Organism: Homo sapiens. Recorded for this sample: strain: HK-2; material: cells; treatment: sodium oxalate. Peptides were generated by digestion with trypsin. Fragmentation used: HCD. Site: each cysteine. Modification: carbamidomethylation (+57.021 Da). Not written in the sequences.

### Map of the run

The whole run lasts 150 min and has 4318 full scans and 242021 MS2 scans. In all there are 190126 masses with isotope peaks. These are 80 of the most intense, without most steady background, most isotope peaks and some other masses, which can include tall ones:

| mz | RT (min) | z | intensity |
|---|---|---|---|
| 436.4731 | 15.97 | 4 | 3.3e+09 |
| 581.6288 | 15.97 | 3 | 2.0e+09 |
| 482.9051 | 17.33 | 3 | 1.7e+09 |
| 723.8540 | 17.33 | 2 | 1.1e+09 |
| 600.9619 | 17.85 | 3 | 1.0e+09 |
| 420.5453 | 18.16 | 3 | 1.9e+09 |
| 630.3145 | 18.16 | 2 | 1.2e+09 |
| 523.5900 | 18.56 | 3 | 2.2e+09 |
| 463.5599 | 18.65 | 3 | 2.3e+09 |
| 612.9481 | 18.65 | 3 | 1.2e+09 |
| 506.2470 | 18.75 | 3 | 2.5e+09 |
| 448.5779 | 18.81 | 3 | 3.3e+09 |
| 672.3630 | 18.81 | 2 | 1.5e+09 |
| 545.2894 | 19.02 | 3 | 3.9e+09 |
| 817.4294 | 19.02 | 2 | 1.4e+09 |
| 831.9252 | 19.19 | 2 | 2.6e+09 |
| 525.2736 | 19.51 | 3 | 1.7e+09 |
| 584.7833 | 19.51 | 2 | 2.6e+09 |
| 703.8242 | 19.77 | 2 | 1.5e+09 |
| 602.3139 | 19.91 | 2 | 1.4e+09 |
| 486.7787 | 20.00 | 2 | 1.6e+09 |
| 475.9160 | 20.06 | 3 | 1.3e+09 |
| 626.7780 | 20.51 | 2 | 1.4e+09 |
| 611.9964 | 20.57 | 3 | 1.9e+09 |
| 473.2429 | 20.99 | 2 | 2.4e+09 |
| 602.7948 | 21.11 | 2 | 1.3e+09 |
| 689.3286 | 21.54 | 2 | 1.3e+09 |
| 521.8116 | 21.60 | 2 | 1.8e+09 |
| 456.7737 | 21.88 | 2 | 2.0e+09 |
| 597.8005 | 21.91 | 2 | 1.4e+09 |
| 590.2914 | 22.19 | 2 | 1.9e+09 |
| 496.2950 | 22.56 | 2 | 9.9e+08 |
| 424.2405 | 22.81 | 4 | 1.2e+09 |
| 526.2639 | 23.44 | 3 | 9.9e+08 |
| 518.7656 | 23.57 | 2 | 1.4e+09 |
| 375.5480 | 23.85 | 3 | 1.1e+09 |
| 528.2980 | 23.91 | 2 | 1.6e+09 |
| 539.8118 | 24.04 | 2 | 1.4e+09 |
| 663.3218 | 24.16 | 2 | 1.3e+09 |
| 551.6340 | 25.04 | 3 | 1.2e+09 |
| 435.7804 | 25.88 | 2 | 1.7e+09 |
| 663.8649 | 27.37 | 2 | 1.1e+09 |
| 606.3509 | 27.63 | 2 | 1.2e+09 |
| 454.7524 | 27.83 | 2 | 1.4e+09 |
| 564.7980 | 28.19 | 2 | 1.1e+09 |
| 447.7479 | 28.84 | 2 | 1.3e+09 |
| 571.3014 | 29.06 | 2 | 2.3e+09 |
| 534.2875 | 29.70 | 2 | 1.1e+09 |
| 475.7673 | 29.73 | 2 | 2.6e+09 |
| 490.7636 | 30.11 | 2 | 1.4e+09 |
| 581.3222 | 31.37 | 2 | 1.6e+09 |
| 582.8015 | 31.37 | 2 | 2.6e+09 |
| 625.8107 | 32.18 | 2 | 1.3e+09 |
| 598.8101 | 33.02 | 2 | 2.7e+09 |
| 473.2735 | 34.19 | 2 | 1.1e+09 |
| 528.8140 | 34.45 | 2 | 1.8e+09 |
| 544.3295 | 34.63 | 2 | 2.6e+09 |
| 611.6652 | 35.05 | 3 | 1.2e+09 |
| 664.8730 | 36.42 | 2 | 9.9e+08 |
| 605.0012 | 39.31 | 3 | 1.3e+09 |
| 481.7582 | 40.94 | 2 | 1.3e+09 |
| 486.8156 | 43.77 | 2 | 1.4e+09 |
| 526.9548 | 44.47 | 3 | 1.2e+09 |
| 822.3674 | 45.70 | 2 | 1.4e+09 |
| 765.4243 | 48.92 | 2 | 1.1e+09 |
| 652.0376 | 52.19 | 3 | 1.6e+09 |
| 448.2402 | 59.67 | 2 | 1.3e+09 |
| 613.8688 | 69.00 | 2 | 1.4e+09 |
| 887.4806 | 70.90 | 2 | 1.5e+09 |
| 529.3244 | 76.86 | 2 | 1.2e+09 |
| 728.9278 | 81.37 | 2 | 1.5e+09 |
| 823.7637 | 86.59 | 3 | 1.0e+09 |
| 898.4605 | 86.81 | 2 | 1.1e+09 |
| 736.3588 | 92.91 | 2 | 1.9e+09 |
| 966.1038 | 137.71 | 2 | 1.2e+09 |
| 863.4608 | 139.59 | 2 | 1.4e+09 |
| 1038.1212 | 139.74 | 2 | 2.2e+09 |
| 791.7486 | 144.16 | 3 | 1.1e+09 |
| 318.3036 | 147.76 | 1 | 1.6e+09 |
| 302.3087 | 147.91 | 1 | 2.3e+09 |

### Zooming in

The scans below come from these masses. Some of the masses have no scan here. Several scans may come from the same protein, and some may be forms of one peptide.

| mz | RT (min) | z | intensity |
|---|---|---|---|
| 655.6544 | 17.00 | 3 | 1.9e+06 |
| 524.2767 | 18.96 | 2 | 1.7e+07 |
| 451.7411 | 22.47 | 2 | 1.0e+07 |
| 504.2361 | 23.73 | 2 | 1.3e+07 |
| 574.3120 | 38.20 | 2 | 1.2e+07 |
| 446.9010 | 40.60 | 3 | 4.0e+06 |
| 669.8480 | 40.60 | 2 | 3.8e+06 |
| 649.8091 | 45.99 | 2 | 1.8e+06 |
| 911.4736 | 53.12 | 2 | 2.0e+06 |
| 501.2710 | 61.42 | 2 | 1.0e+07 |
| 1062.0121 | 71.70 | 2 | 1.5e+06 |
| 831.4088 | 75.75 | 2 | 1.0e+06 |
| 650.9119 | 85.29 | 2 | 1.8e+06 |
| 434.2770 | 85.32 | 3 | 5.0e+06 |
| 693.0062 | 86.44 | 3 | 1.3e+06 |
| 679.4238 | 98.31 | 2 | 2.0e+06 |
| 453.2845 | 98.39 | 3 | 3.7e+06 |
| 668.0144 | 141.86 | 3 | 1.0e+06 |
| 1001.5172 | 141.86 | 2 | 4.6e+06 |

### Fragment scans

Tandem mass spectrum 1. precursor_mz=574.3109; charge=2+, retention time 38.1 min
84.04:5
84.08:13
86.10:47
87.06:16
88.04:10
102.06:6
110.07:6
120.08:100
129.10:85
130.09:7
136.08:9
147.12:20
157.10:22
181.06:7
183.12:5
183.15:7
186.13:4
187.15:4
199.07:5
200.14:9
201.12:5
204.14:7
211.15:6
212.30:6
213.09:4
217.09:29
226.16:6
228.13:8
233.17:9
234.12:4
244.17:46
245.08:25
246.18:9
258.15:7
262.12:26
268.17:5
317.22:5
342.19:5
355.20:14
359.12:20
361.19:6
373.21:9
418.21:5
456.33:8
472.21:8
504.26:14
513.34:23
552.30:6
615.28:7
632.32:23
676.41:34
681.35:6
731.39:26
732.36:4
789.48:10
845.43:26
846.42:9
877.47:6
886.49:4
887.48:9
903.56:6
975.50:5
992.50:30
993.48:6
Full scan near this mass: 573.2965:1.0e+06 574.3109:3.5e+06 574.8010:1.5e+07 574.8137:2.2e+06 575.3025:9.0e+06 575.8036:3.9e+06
Peptide candidates:
1) DENLYGPIVK (prob. 99%)
From: Protein O-glucosyltransferase 2 (POGLUT2, Q6UW63)
Interpreted peaks: imm. E-H2O = 84.04, imm. K-NH3 = 84.08, imm. L/I = 86.10, imm. N = 87.06, a1 = 88.04, imm. E = 102.06, y1-H2O = 129.10, y1-NH3 = 130.09, imm. Y = 136.08, y1 = 147.12, a2 = 217.09, b2 = 245.08, y2 = 246.18, internal-GPI = 268.17, b3 = 359.12, y4 = 456.33, b4 = 472.21, y5 = 513.34, y6 = 676.41, y7 = 789.48, y8-NH3 = 886.49

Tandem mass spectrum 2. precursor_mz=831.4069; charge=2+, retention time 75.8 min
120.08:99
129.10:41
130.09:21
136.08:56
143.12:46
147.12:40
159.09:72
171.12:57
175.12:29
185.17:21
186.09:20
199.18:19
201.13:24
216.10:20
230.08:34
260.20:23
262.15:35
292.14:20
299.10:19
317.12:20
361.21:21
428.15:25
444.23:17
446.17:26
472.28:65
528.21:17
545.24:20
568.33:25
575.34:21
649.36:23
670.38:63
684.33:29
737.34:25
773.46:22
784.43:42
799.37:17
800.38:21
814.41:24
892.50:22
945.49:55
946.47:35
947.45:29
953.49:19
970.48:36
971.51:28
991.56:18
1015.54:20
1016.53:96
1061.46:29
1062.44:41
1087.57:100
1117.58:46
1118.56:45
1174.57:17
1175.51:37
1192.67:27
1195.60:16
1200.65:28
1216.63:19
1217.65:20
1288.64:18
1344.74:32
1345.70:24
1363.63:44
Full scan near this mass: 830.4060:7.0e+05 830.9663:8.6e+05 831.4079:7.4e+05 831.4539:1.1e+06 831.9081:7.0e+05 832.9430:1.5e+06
Peptide candidates:
1) DNSEVFWNPTPDIK (prob. 99%)
From: Oxysterol-binding protein-related protein 8 (OSBPL8, Q9BZF1)
Interpreted peaks: imm. F = 120.08, y1-H2O = 129.10, y1-NH3 = 130.09, y1 = 147.12, imm. W = 159.09, b2 = 230.08, y2 = 260.20, b3-H2O = 299.10, b4-H2O = 428.15, y4 = 472.28, b5-NH3 = 528.21, y6 = 670.38, y7 = 784.43, y8-NH3 = 953.49, y9 = 1117.58, y10 = 1216.63, y10 isotope = 1217.65, y11 = 1345.70

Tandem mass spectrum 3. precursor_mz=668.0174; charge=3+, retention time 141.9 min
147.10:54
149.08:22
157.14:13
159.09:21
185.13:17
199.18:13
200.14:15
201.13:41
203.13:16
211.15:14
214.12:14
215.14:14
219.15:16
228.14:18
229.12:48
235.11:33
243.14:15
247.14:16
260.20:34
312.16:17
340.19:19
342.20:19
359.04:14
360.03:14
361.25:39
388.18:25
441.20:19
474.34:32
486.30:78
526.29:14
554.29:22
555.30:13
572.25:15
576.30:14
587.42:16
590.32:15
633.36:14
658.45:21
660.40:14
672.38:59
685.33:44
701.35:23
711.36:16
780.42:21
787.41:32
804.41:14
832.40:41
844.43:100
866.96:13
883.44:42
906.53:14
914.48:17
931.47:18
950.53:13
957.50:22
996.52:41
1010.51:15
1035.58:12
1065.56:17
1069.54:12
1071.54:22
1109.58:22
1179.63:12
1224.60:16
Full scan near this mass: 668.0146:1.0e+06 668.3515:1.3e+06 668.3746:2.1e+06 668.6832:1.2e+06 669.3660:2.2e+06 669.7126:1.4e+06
Peptide candidates:
1) MPDVELFVNLGDWPLEK (prob. 99%)
From: Protein O-glucosyltransferase 2 (POGLUT2, Q6UW63)
Interpreted peaks: imm. W = 159.09, internal-PLE = 340.19, internal-PDVE = 441.20, y4 = 486.30, internal-PDVEL = 554.29, b5 = 572.25, y5 = 672.38, b6 = 685.33, y13^2 = 780.42, y6 = 787.41, b7 = 832.40, y7 = 844.43, b8 = 931.47, y8 = 957.50

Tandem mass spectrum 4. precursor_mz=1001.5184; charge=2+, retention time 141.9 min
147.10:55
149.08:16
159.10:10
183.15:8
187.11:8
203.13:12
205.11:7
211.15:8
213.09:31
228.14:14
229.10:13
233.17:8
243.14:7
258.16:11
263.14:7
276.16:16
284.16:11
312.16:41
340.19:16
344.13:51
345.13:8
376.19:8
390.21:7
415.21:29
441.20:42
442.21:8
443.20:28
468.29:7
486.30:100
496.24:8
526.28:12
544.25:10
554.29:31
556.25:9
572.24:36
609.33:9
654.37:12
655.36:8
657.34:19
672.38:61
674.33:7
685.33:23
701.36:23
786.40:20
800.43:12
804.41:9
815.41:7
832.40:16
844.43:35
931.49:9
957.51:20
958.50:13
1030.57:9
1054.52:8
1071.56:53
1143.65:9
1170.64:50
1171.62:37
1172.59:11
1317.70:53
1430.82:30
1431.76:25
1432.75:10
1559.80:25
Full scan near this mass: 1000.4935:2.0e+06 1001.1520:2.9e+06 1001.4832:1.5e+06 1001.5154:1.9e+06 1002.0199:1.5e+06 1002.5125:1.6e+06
Same neutral mass as scan 3, in a different charge state and at about the same time. Recurring here: that scan's b5, b6, b7, y4, y5, y7 and y8.
Peptide candidates:
1) MPDVELFVNLGDWPLEK (prob. 99%)
From: Protein O-glucosyltransferase 2 (POGLUT2, Q6UW63)
Interpreted peaks: imm. W = 159.10, internal-PL-CO = 183.15, internal-PL = 211.15, internal-PD = 213.09, internal-NL = 228.14, b2 = 229.10, internal-EL = 243.14, y2 = 276.16, internal-PDV = 312.16, internal-PLE = 340.19, b3 = 344.13, internal-ELF = 390.21, a4 = 415.21, internal-PDVE = 441.20, b4 = 443.20, y4-H2O = 468.29, y4 = 486.30, a5 = 544.25, internal-PDVEL = 554.29, b5 = 572.24, y5-H2O = 654.37, y5-NH3 = 655.36, a6 = 657.34, y5 = 672.38, b6 = 685.33, internal-PDVELF = 701.36, b7 = 832.40, y7 = 844.43, y8 = 957.51, y9-NH3 = 1054.52, y9 = 1071.56, y10 = 1170.64, y11 = 1317.70, y13 = 1559.80

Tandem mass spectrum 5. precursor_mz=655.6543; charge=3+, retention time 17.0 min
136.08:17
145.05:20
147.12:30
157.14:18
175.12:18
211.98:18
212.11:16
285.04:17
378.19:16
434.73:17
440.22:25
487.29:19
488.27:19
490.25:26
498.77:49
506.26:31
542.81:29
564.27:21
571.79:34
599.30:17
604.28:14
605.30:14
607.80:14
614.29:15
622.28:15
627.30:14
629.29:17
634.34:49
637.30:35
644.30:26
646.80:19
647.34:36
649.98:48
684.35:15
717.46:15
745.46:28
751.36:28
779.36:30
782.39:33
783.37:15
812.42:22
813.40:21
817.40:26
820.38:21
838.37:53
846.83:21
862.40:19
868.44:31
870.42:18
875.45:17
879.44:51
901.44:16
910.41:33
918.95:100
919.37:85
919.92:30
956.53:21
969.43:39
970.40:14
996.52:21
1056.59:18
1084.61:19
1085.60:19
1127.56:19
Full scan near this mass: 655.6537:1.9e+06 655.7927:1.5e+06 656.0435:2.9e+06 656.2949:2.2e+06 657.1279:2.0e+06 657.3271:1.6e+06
Peptide candidates:
1) KPDREEIQMSNMGSNTK (prob. 99%)
From: Catenin delta-1 (CTNND1, O60716)
Interpreted peaks: y1 = 147.12, b6^2 = 378.19, b7^2 = 434.73, b8-NH3^2 = 490.25, b8^2 = 498.77, y5 = 506.26, b9^2 = 564.27, b10^2 = 607.80, y6 = 637.30, prec-NH3^3 = 649.98, y7 = 751.36, y8-H2O = 820.38, y8 = 838.37, b7 = 868.44, y16-NH3^2 = 910.41, y9 = 969.43, b8 = 996.52, b9 = 1127.56

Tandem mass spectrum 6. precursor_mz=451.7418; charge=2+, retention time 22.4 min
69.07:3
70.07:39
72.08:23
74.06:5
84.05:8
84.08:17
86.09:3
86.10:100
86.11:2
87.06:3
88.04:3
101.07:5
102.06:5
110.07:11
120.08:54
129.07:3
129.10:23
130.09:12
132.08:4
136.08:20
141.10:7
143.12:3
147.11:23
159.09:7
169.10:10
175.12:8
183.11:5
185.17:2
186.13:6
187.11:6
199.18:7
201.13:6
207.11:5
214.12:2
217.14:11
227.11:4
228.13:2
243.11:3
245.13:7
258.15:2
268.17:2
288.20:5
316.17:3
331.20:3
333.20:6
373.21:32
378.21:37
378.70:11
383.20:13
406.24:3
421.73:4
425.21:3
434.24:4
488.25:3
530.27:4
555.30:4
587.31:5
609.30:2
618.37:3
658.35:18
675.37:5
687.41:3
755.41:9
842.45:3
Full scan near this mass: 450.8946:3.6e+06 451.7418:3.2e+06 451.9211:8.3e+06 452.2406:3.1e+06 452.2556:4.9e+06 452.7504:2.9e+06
Peptide candidates:
1) FPAVDPEK (prob. 98%)
From: Protein O-glucosyltransferase 2 (POGLUT2, Q6UW63)
Interpreted peaks: imm. P = 70.07, imm. V = 72.08, imm. E-H2O = 84.05, imm. K-NH3 = 84.08, imm. D = 88.04, imm. E = 102.06, imm. F = 120.08, y1-H2O = 129.10, y1-NH3 = 130.09, internal-PA-CO = 141.10, y1 = 147.11, internal-PA = 169.10, a2 = 217.14, internal-PE = 227.11, b2 = 245.13, y2-H2O = 258.15, b3 = 316.17, y3 = 373.21, y7^2 = 378.21, internal-PAVD = 383.20, y4 = 488.25, b5 = 530.27, y5 = 587.31, b6-H2O = 609.30, y6 = 658.35, y7 = 755.41

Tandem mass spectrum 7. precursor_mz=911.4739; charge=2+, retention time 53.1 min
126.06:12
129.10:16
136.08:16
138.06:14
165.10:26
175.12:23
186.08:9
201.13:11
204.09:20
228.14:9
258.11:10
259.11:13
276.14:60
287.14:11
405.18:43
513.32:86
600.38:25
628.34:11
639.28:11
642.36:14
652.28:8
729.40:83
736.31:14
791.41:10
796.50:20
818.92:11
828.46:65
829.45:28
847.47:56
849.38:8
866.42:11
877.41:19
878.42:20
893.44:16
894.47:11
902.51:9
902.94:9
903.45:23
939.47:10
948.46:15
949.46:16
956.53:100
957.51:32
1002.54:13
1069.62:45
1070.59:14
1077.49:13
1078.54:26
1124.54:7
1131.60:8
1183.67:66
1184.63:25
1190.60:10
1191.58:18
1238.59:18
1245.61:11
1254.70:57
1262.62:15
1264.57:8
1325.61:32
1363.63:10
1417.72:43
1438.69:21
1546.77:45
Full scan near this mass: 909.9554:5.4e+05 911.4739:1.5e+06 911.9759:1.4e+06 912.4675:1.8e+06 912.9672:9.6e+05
Peptide candidates:
1) FQEYANLQVSEPQIR (prob. 99%)
From: Protein O-glucosyltransferase 2 (POGLUT2, Q6UW63)
Interpreted peaks: imm. Y = 136.08, y1 = 175.12, b2-NH3 = 259.11, b2 = 276.14, b3 = 405.18, y4 = 513.32, b5 = 639.28, y5 = 642.36, y6 = 729.40, b6-NH3 = 736.31, y7 = 828.46, b7-NH3 = 849.38, b7 = 866.42, prec-NH3^2 = 902.94, y8-NH3 = 939.47, y8 = 956.53, y9 = 1069.62, y10 = 1183.67, y11 = 1254.70, y12 = 1417.72, y13 = 1546.77

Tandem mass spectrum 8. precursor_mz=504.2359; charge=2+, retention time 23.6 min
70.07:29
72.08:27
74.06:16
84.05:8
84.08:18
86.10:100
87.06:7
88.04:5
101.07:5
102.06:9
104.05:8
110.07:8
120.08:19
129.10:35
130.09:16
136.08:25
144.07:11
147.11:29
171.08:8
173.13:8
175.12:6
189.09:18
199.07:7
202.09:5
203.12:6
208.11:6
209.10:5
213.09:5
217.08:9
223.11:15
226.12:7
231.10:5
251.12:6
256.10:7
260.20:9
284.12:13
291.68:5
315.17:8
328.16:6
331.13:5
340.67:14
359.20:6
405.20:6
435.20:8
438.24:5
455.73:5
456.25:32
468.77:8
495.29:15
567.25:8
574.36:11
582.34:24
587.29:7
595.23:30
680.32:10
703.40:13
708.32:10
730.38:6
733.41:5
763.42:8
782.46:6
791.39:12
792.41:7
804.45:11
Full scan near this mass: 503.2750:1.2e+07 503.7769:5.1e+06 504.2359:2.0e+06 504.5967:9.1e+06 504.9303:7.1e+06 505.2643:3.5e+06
Peptide candidates:
1) DTGFMPPDK (prob. 99%)
From: Serine/threonine-protein phosphatase PGAM5, mitochondrial (PGAM5, Q96HS1)
Interpreted peaks: imm. P = 70.07, imm. T = 74.06, imm. K-NH3 = 84.08, a1 = 88.04, imm. M = 104.05, imm. F = 120.08, y1-H2O = 129.10, y1-NH3 = 130.09, y1 = 147.11, a2 = 189.09, b2-H2O = 199.07, b2 = 217.08, b3-H2O = 256.10, y3 = 359.20, y4-H2O = 438.24, y4 = 456.25, y5 = 587.29, y7 = 791.39

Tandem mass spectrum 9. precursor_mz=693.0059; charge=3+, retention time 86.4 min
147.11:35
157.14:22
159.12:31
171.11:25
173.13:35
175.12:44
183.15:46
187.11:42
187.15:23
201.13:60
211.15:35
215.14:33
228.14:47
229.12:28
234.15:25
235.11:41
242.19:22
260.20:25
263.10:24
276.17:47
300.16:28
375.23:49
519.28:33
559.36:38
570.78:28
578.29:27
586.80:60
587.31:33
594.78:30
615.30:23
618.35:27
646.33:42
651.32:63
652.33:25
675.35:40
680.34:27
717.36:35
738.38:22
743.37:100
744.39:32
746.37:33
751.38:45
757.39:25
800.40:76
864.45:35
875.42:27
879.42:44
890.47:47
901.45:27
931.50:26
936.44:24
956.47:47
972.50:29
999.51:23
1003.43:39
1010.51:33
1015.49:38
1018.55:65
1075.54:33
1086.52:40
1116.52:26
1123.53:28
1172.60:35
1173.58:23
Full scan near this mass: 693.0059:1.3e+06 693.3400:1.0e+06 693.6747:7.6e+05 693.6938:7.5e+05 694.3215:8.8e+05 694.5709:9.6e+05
Peptide candidates:
1) VSLDMMSVQANTGPPWESK (prob. 99%)
From: Protein O-glucosyltransferase 2 (POGLUT2, Q6UW63)
Interpreted peaks: y1 = 147.11, a2 = 159.12, b2 = 187.11, y2 = 234.15, y5 = 646.33, y6 = 743.37, y7 = 800.40, y8 = 901.45, y9 = 1015.49, y10 = 1086.52

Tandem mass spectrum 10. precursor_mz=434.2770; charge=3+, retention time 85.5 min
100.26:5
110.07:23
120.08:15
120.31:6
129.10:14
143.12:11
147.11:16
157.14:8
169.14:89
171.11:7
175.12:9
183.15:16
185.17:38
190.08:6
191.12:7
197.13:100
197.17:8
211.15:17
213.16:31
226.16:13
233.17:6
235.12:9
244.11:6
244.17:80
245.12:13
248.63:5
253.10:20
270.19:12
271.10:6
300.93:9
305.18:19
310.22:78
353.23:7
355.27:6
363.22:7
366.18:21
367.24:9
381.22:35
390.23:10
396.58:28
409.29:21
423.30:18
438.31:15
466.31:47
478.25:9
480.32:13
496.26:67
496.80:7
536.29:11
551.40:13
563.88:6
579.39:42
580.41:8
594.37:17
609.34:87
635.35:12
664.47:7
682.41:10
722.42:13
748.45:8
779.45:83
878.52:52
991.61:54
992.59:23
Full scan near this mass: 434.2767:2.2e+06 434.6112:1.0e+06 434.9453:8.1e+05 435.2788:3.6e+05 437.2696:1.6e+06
Peptide candidates:
1) IPVLVGLLDHPK (prob. 99%)
From: Catenin delta-1 (CTNND1, O60716)
Interpreted peaks: imm. H = 110.07, y1-H2O = 129.10, internal-GL-CO = 143.12, y1 = 147.11, internal-PV-CO = 169.14, internal-GL = 171.11, a2 = 183.15, internal-VL-CO = 185.17, y3^2 = 191.12, internal-PV = 197.13, b2 = 211.15, internal-VL = 213.16, y2-H2O = 226.16, internal-HP = 235.12, y2 = 244.17, y4^2 = 248.63, internal-DH = 253.10, y5^2 = 305.18, b3 = 310.22, internal-LDH = 366.18, y7-H2O^2 = 381.22, y7^2 = 390.23, y11^3 = 396.58, b4 = 423.30, internal-PVLVG = 466.31, y4-H2O = 478.25, y4 = 496.26, a6 = 551.40, b6 = 579.39, y11^2 = 594.37, y5 = 609.34, y6 = 722.42, y7 = 779.45, y8 = 878.52, y9 = 991.61

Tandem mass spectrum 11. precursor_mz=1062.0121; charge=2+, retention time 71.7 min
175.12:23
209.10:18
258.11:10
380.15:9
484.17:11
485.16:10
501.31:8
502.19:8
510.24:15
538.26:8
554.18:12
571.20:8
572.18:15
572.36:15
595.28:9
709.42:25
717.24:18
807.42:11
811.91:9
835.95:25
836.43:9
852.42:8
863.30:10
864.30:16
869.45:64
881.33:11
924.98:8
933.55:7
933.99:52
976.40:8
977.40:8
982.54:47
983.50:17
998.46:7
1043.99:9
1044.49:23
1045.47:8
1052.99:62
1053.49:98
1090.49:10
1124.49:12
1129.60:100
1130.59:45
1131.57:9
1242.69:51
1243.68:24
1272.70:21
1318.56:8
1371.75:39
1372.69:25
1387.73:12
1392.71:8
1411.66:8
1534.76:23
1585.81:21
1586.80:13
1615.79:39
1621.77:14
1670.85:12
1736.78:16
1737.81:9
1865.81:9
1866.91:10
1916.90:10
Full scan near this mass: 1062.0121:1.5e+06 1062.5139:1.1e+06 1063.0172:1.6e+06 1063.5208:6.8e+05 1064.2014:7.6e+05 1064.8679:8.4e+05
Peptide candidates:
1) QEEDSYEIFICHANVIR (prob. 99%)
From: Serine/threonine-protein phosphatase PGAM5, mitochondrial (PGAM5, Q96HS1)
Interpreted peaks: y1 = 175.12, internal-HA = 209.10, b2 = 258.11, internal-SYE = 380.15, b4-H2O = 484.17, b4-NH3 = 485.16, y4 = 501.31, b4 = 502.19, b5-H2O = 571.20, b5-NH3 = 572.18, y5 = 572.36, y6 = 709.42, y7-NH3 = 852.42, b7-H2O = 863.30, b7-NH3 = 864.30, y7 = 869.45, b7 = 881.33, b8-H2O = 976.40, b8-NH3 = 977.40, y8 = 982.54, prec-H2O^2 = 1052.99, prec-NH3^2 = 1053.49, y9 = 1129.60, y10 = 1242.69, y11 = 1371.75, y12 = 1534.76

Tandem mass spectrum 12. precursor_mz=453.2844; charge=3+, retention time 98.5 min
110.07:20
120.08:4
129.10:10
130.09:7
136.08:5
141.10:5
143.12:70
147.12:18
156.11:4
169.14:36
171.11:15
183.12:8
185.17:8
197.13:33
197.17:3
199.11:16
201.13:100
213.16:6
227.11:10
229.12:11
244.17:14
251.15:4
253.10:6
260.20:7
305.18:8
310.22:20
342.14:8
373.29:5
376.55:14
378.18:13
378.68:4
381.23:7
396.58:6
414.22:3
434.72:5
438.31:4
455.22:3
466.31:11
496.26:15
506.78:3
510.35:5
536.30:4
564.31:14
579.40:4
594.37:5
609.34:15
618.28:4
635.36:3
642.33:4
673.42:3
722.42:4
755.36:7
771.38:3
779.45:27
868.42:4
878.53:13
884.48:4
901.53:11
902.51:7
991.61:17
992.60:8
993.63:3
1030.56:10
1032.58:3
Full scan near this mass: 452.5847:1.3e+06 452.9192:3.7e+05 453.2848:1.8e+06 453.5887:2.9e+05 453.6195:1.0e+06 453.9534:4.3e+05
Against scan 10, this peptide measures about 57.02 Da heavier. Recurring here: scan 10's y5, y5^2, y6, y7, y8, y9, y11^2 and y11^3.
Peptide candidates:
1) GIPVLVGLLDHPK (prob. 99%)
From: Catenin delta-1 (CTNND1, O60716)
Interpreted peaks: imm. H = 110.07, y1-H2O = 129.10, y1-NH3 = 130.09, a2 = 143.12, y1 = 147.12, b2 = 171.11, y2 = 244.17, y5^2 = 305.18, internal-IPV = 310.22, y3 = 381.23, y11^3 = 396.58, internal-PVLVG = 466.31, y4 = 496.26, b6 = 579.40, y11^2 = 594.37, y5 = 609.34, y6 = 722.42, y7 = 779.45, y8 = 878.53, y9 = 991.61

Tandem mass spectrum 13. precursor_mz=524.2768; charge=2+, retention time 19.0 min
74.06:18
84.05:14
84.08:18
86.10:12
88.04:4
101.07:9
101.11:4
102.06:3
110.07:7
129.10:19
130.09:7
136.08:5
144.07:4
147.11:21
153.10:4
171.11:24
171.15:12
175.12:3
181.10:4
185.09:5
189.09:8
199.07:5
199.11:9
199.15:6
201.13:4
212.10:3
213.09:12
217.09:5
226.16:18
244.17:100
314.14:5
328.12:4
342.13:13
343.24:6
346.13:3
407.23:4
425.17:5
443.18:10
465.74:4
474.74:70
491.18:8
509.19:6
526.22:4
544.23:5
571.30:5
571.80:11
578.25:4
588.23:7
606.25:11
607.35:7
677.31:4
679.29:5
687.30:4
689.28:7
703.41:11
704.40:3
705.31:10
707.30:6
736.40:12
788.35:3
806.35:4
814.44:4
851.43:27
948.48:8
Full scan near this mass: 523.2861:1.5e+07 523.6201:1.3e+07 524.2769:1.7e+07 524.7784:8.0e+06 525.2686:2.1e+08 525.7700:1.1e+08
Peptide candidates:
1) SPEEFPTLK (prob. 70%)
2) none of these (prob. 30%)
From: Protein PRRC2B (PRRC2B, Q5JSZ5), if the peptide is right
Interpreted peaks: imm. T = 74.06, imm. E-H2O = 84.05, imm. K-NH3 = 84.08, imm. L/I = 86.10, imm. K = 101.11, imm. E = 102.06, y1-H2O = 129.10, y1-NH3 = 130.09, y1 = 147.11, b2 = 185.09, b3 = 314.14, y3-H2O = 343.24, b4-H2O = 425.17, b4 = 443.18, b6 = 687.30, b7 = 788.35

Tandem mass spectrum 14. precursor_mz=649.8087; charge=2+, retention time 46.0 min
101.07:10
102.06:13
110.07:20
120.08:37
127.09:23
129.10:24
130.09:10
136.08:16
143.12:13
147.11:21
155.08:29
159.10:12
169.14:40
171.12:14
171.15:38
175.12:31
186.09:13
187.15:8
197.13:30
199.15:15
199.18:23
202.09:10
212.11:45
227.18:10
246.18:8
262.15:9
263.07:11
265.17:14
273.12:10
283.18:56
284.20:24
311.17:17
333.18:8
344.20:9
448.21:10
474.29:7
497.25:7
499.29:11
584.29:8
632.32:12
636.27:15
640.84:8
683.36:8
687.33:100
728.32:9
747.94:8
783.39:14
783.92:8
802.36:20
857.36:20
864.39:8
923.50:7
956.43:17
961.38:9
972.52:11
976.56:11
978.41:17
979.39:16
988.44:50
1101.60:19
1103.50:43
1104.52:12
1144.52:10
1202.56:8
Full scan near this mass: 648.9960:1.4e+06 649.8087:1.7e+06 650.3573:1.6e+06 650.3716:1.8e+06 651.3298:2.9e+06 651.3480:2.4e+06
Peptide candidates:
1) GPGVWDPNWDR (prob. 99%)
From: Serine/threonine-protein phosphatase PGAM5, mitochondrial (PGAM5, Q96HS1)
Interpreted peaks: a2 = 127.09, b2 = 155.08, imm. W = 159.10, y1 = 175.12, b3 = 212.11, y2-NH3 = 273.12, a4 = 283.18, b4 = 311.17, b5 = 497.25, y5 = 687.33, y6 = 802.36, y7 = 988.44, y9 = 1144.52

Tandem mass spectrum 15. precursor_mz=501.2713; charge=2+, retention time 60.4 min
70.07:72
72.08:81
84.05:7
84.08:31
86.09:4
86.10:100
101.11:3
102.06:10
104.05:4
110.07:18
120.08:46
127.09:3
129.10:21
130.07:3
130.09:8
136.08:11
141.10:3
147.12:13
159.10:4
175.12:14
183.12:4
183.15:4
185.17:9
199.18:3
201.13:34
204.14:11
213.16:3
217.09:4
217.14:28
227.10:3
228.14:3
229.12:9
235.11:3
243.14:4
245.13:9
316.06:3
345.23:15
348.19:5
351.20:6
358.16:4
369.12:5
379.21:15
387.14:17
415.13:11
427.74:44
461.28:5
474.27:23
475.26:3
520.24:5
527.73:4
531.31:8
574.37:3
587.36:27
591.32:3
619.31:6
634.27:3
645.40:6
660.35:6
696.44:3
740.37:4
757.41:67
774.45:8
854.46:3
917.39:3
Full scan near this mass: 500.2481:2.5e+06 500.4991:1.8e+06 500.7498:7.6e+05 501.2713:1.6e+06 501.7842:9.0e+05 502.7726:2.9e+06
Peptide candidates:
1) FPPEGWLR (prob. 99%)
From: Serine/threonine-protein phosphatase PGAM5, mitochondrial (PGAM5, Q96HS1)
Interpreted peaks: imm. P = 70.07, imm. E-H2O = 84.05, imm. L/I = 86.10, imm. E = 102.06, imm. F = 120.08, imm. W = 159.10, y1 = 175.12, a2 = 217.14, internal-PE = 227.10, b2 = 245.13, y6^2 = 379.21, y7^2 = 427.74, y4 = 531.31, y5 = 660.35, y6-NH3 = 740.37, y6 = 757.41, y7 = 854.46

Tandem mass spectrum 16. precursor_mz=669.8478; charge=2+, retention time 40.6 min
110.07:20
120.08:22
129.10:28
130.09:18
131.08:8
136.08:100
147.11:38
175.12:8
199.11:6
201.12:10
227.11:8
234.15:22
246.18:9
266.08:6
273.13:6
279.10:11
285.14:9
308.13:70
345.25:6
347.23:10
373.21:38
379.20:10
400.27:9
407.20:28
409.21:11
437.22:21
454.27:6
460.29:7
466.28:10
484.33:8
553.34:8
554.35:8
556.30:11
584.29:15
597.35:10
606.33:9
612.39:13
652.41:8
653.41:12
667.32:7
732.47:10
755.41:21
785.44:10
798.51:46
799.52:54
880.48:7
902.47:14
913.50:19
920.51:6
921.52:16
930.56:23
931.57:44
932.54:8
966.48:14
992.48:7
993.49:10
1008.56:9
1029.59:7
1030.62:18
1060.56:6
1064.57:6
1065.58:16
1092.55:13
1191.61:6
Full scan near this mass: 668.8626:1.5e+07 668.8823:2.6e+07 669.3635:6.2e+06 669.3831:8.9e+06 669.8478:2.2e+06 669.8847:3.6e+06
Relative to scan 6, the neutral mass is about 436.21 Da heavier. The peaks in common include that scan's y1, y3 and y7. Shifted by that mass: scan 6's b5 to 966.48 (b9 here).
Peptide candidates:
1) DLAHFPAVDPEK (prob. 90%)
From: Protein O-glucosyltransferase 2 (POGLUT2, Q6UW63)
Interpreted peaks: imm. H = 110.07, imm. F = 120.08, y1-H2O = 129.10, y1-NH3 = 130.09, y1 = 147.11, a2 = 201.12, y3 = 373.21, b4 = 437.22, b5 = 584.29, y7 = 755.41, y8 = 902.47, b9 = 966.48, y10-H2O = 1092.55

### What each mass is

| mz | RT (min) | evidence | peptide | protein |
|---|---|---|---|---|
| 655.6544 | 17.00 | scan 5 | KPDREEIQMSNMGSNTK | CTNND1 |
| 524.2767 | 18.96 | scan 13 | SPEEFPTLK (uncertain) | PRRC2B, if the peptide is right |
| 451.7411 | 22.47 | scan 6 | FPAVDPEK | POGLUT2 |
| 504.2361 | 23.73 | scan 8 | DTGFMPPDK | PGAM5 |
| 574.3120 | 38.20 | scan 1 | DENLYGPIVK | POGLUT2 |
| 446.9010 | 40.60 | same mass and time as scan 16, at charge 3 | DLAHFPAVDPEK | POGLUT2 |
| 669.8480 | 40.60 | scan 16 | DLAHFPAVDPEK | POGLUT2 |
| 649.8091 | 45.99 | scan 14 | GPGVWDPNWDR | PGAM5 |
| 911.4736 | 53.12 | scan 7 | FQEYANLQVSEPQIR | POGLUT2 |
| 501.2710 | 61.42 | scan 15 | FPPEGWLR | PGAM5 |
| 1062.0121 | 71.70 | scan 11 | QEEDSYEIFICHANVIR | PGAM5 |
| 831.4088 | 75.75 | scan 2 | DNSEVFWNPTPDIK | OSBPL8 |
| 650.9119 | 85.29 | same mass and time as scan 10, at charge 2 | IPVLVGLLDHPK | CTNND1 |
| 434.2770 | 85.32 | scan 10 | IPVLVGLLDHPK | CTNND1 |
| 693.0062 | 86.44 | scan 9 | VSLDMMSVQANTGPPWESK | POGLUT2 |
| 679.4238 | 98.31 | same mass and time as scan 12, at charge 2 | GIPVLVGLLDHPK | CTNND1 |
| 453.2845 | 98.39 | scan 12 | GIPVLVGLLDHPK | CTNND1 |
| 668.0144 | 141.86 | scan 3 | MPDVELFVNLGDWPLEK | POGLUT2 |
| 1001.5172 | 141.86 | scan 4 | MPDVELFVNLGDWPLEK | POGLUT2 |

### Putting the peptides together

- Scans 1, 3, 4, 6, 7, 9 and 16: 6 peptides of Protein O-glucosyltransferase 2 (POGLUT2, Q6UW63). These scans cover residues 163-174, 227-243, 283-301, 343-352 and 460-474 of its 502 residues.
- Scans 5, 10 and 12: 3 peptides of Catenin delta-1 (CTNND1, O60716). These scans cover residues 409-421 and 882-898 of its 968 residues.
- Scans 8, 11, 14 and 15: 4 peptides of Serine/threonine-protein phosphatase PGAM5, mitochondrial (PGAM5, Q96HS1). These scans cover residues 54-64, 219-235, 244-251 and 277-285 of its 289 residues.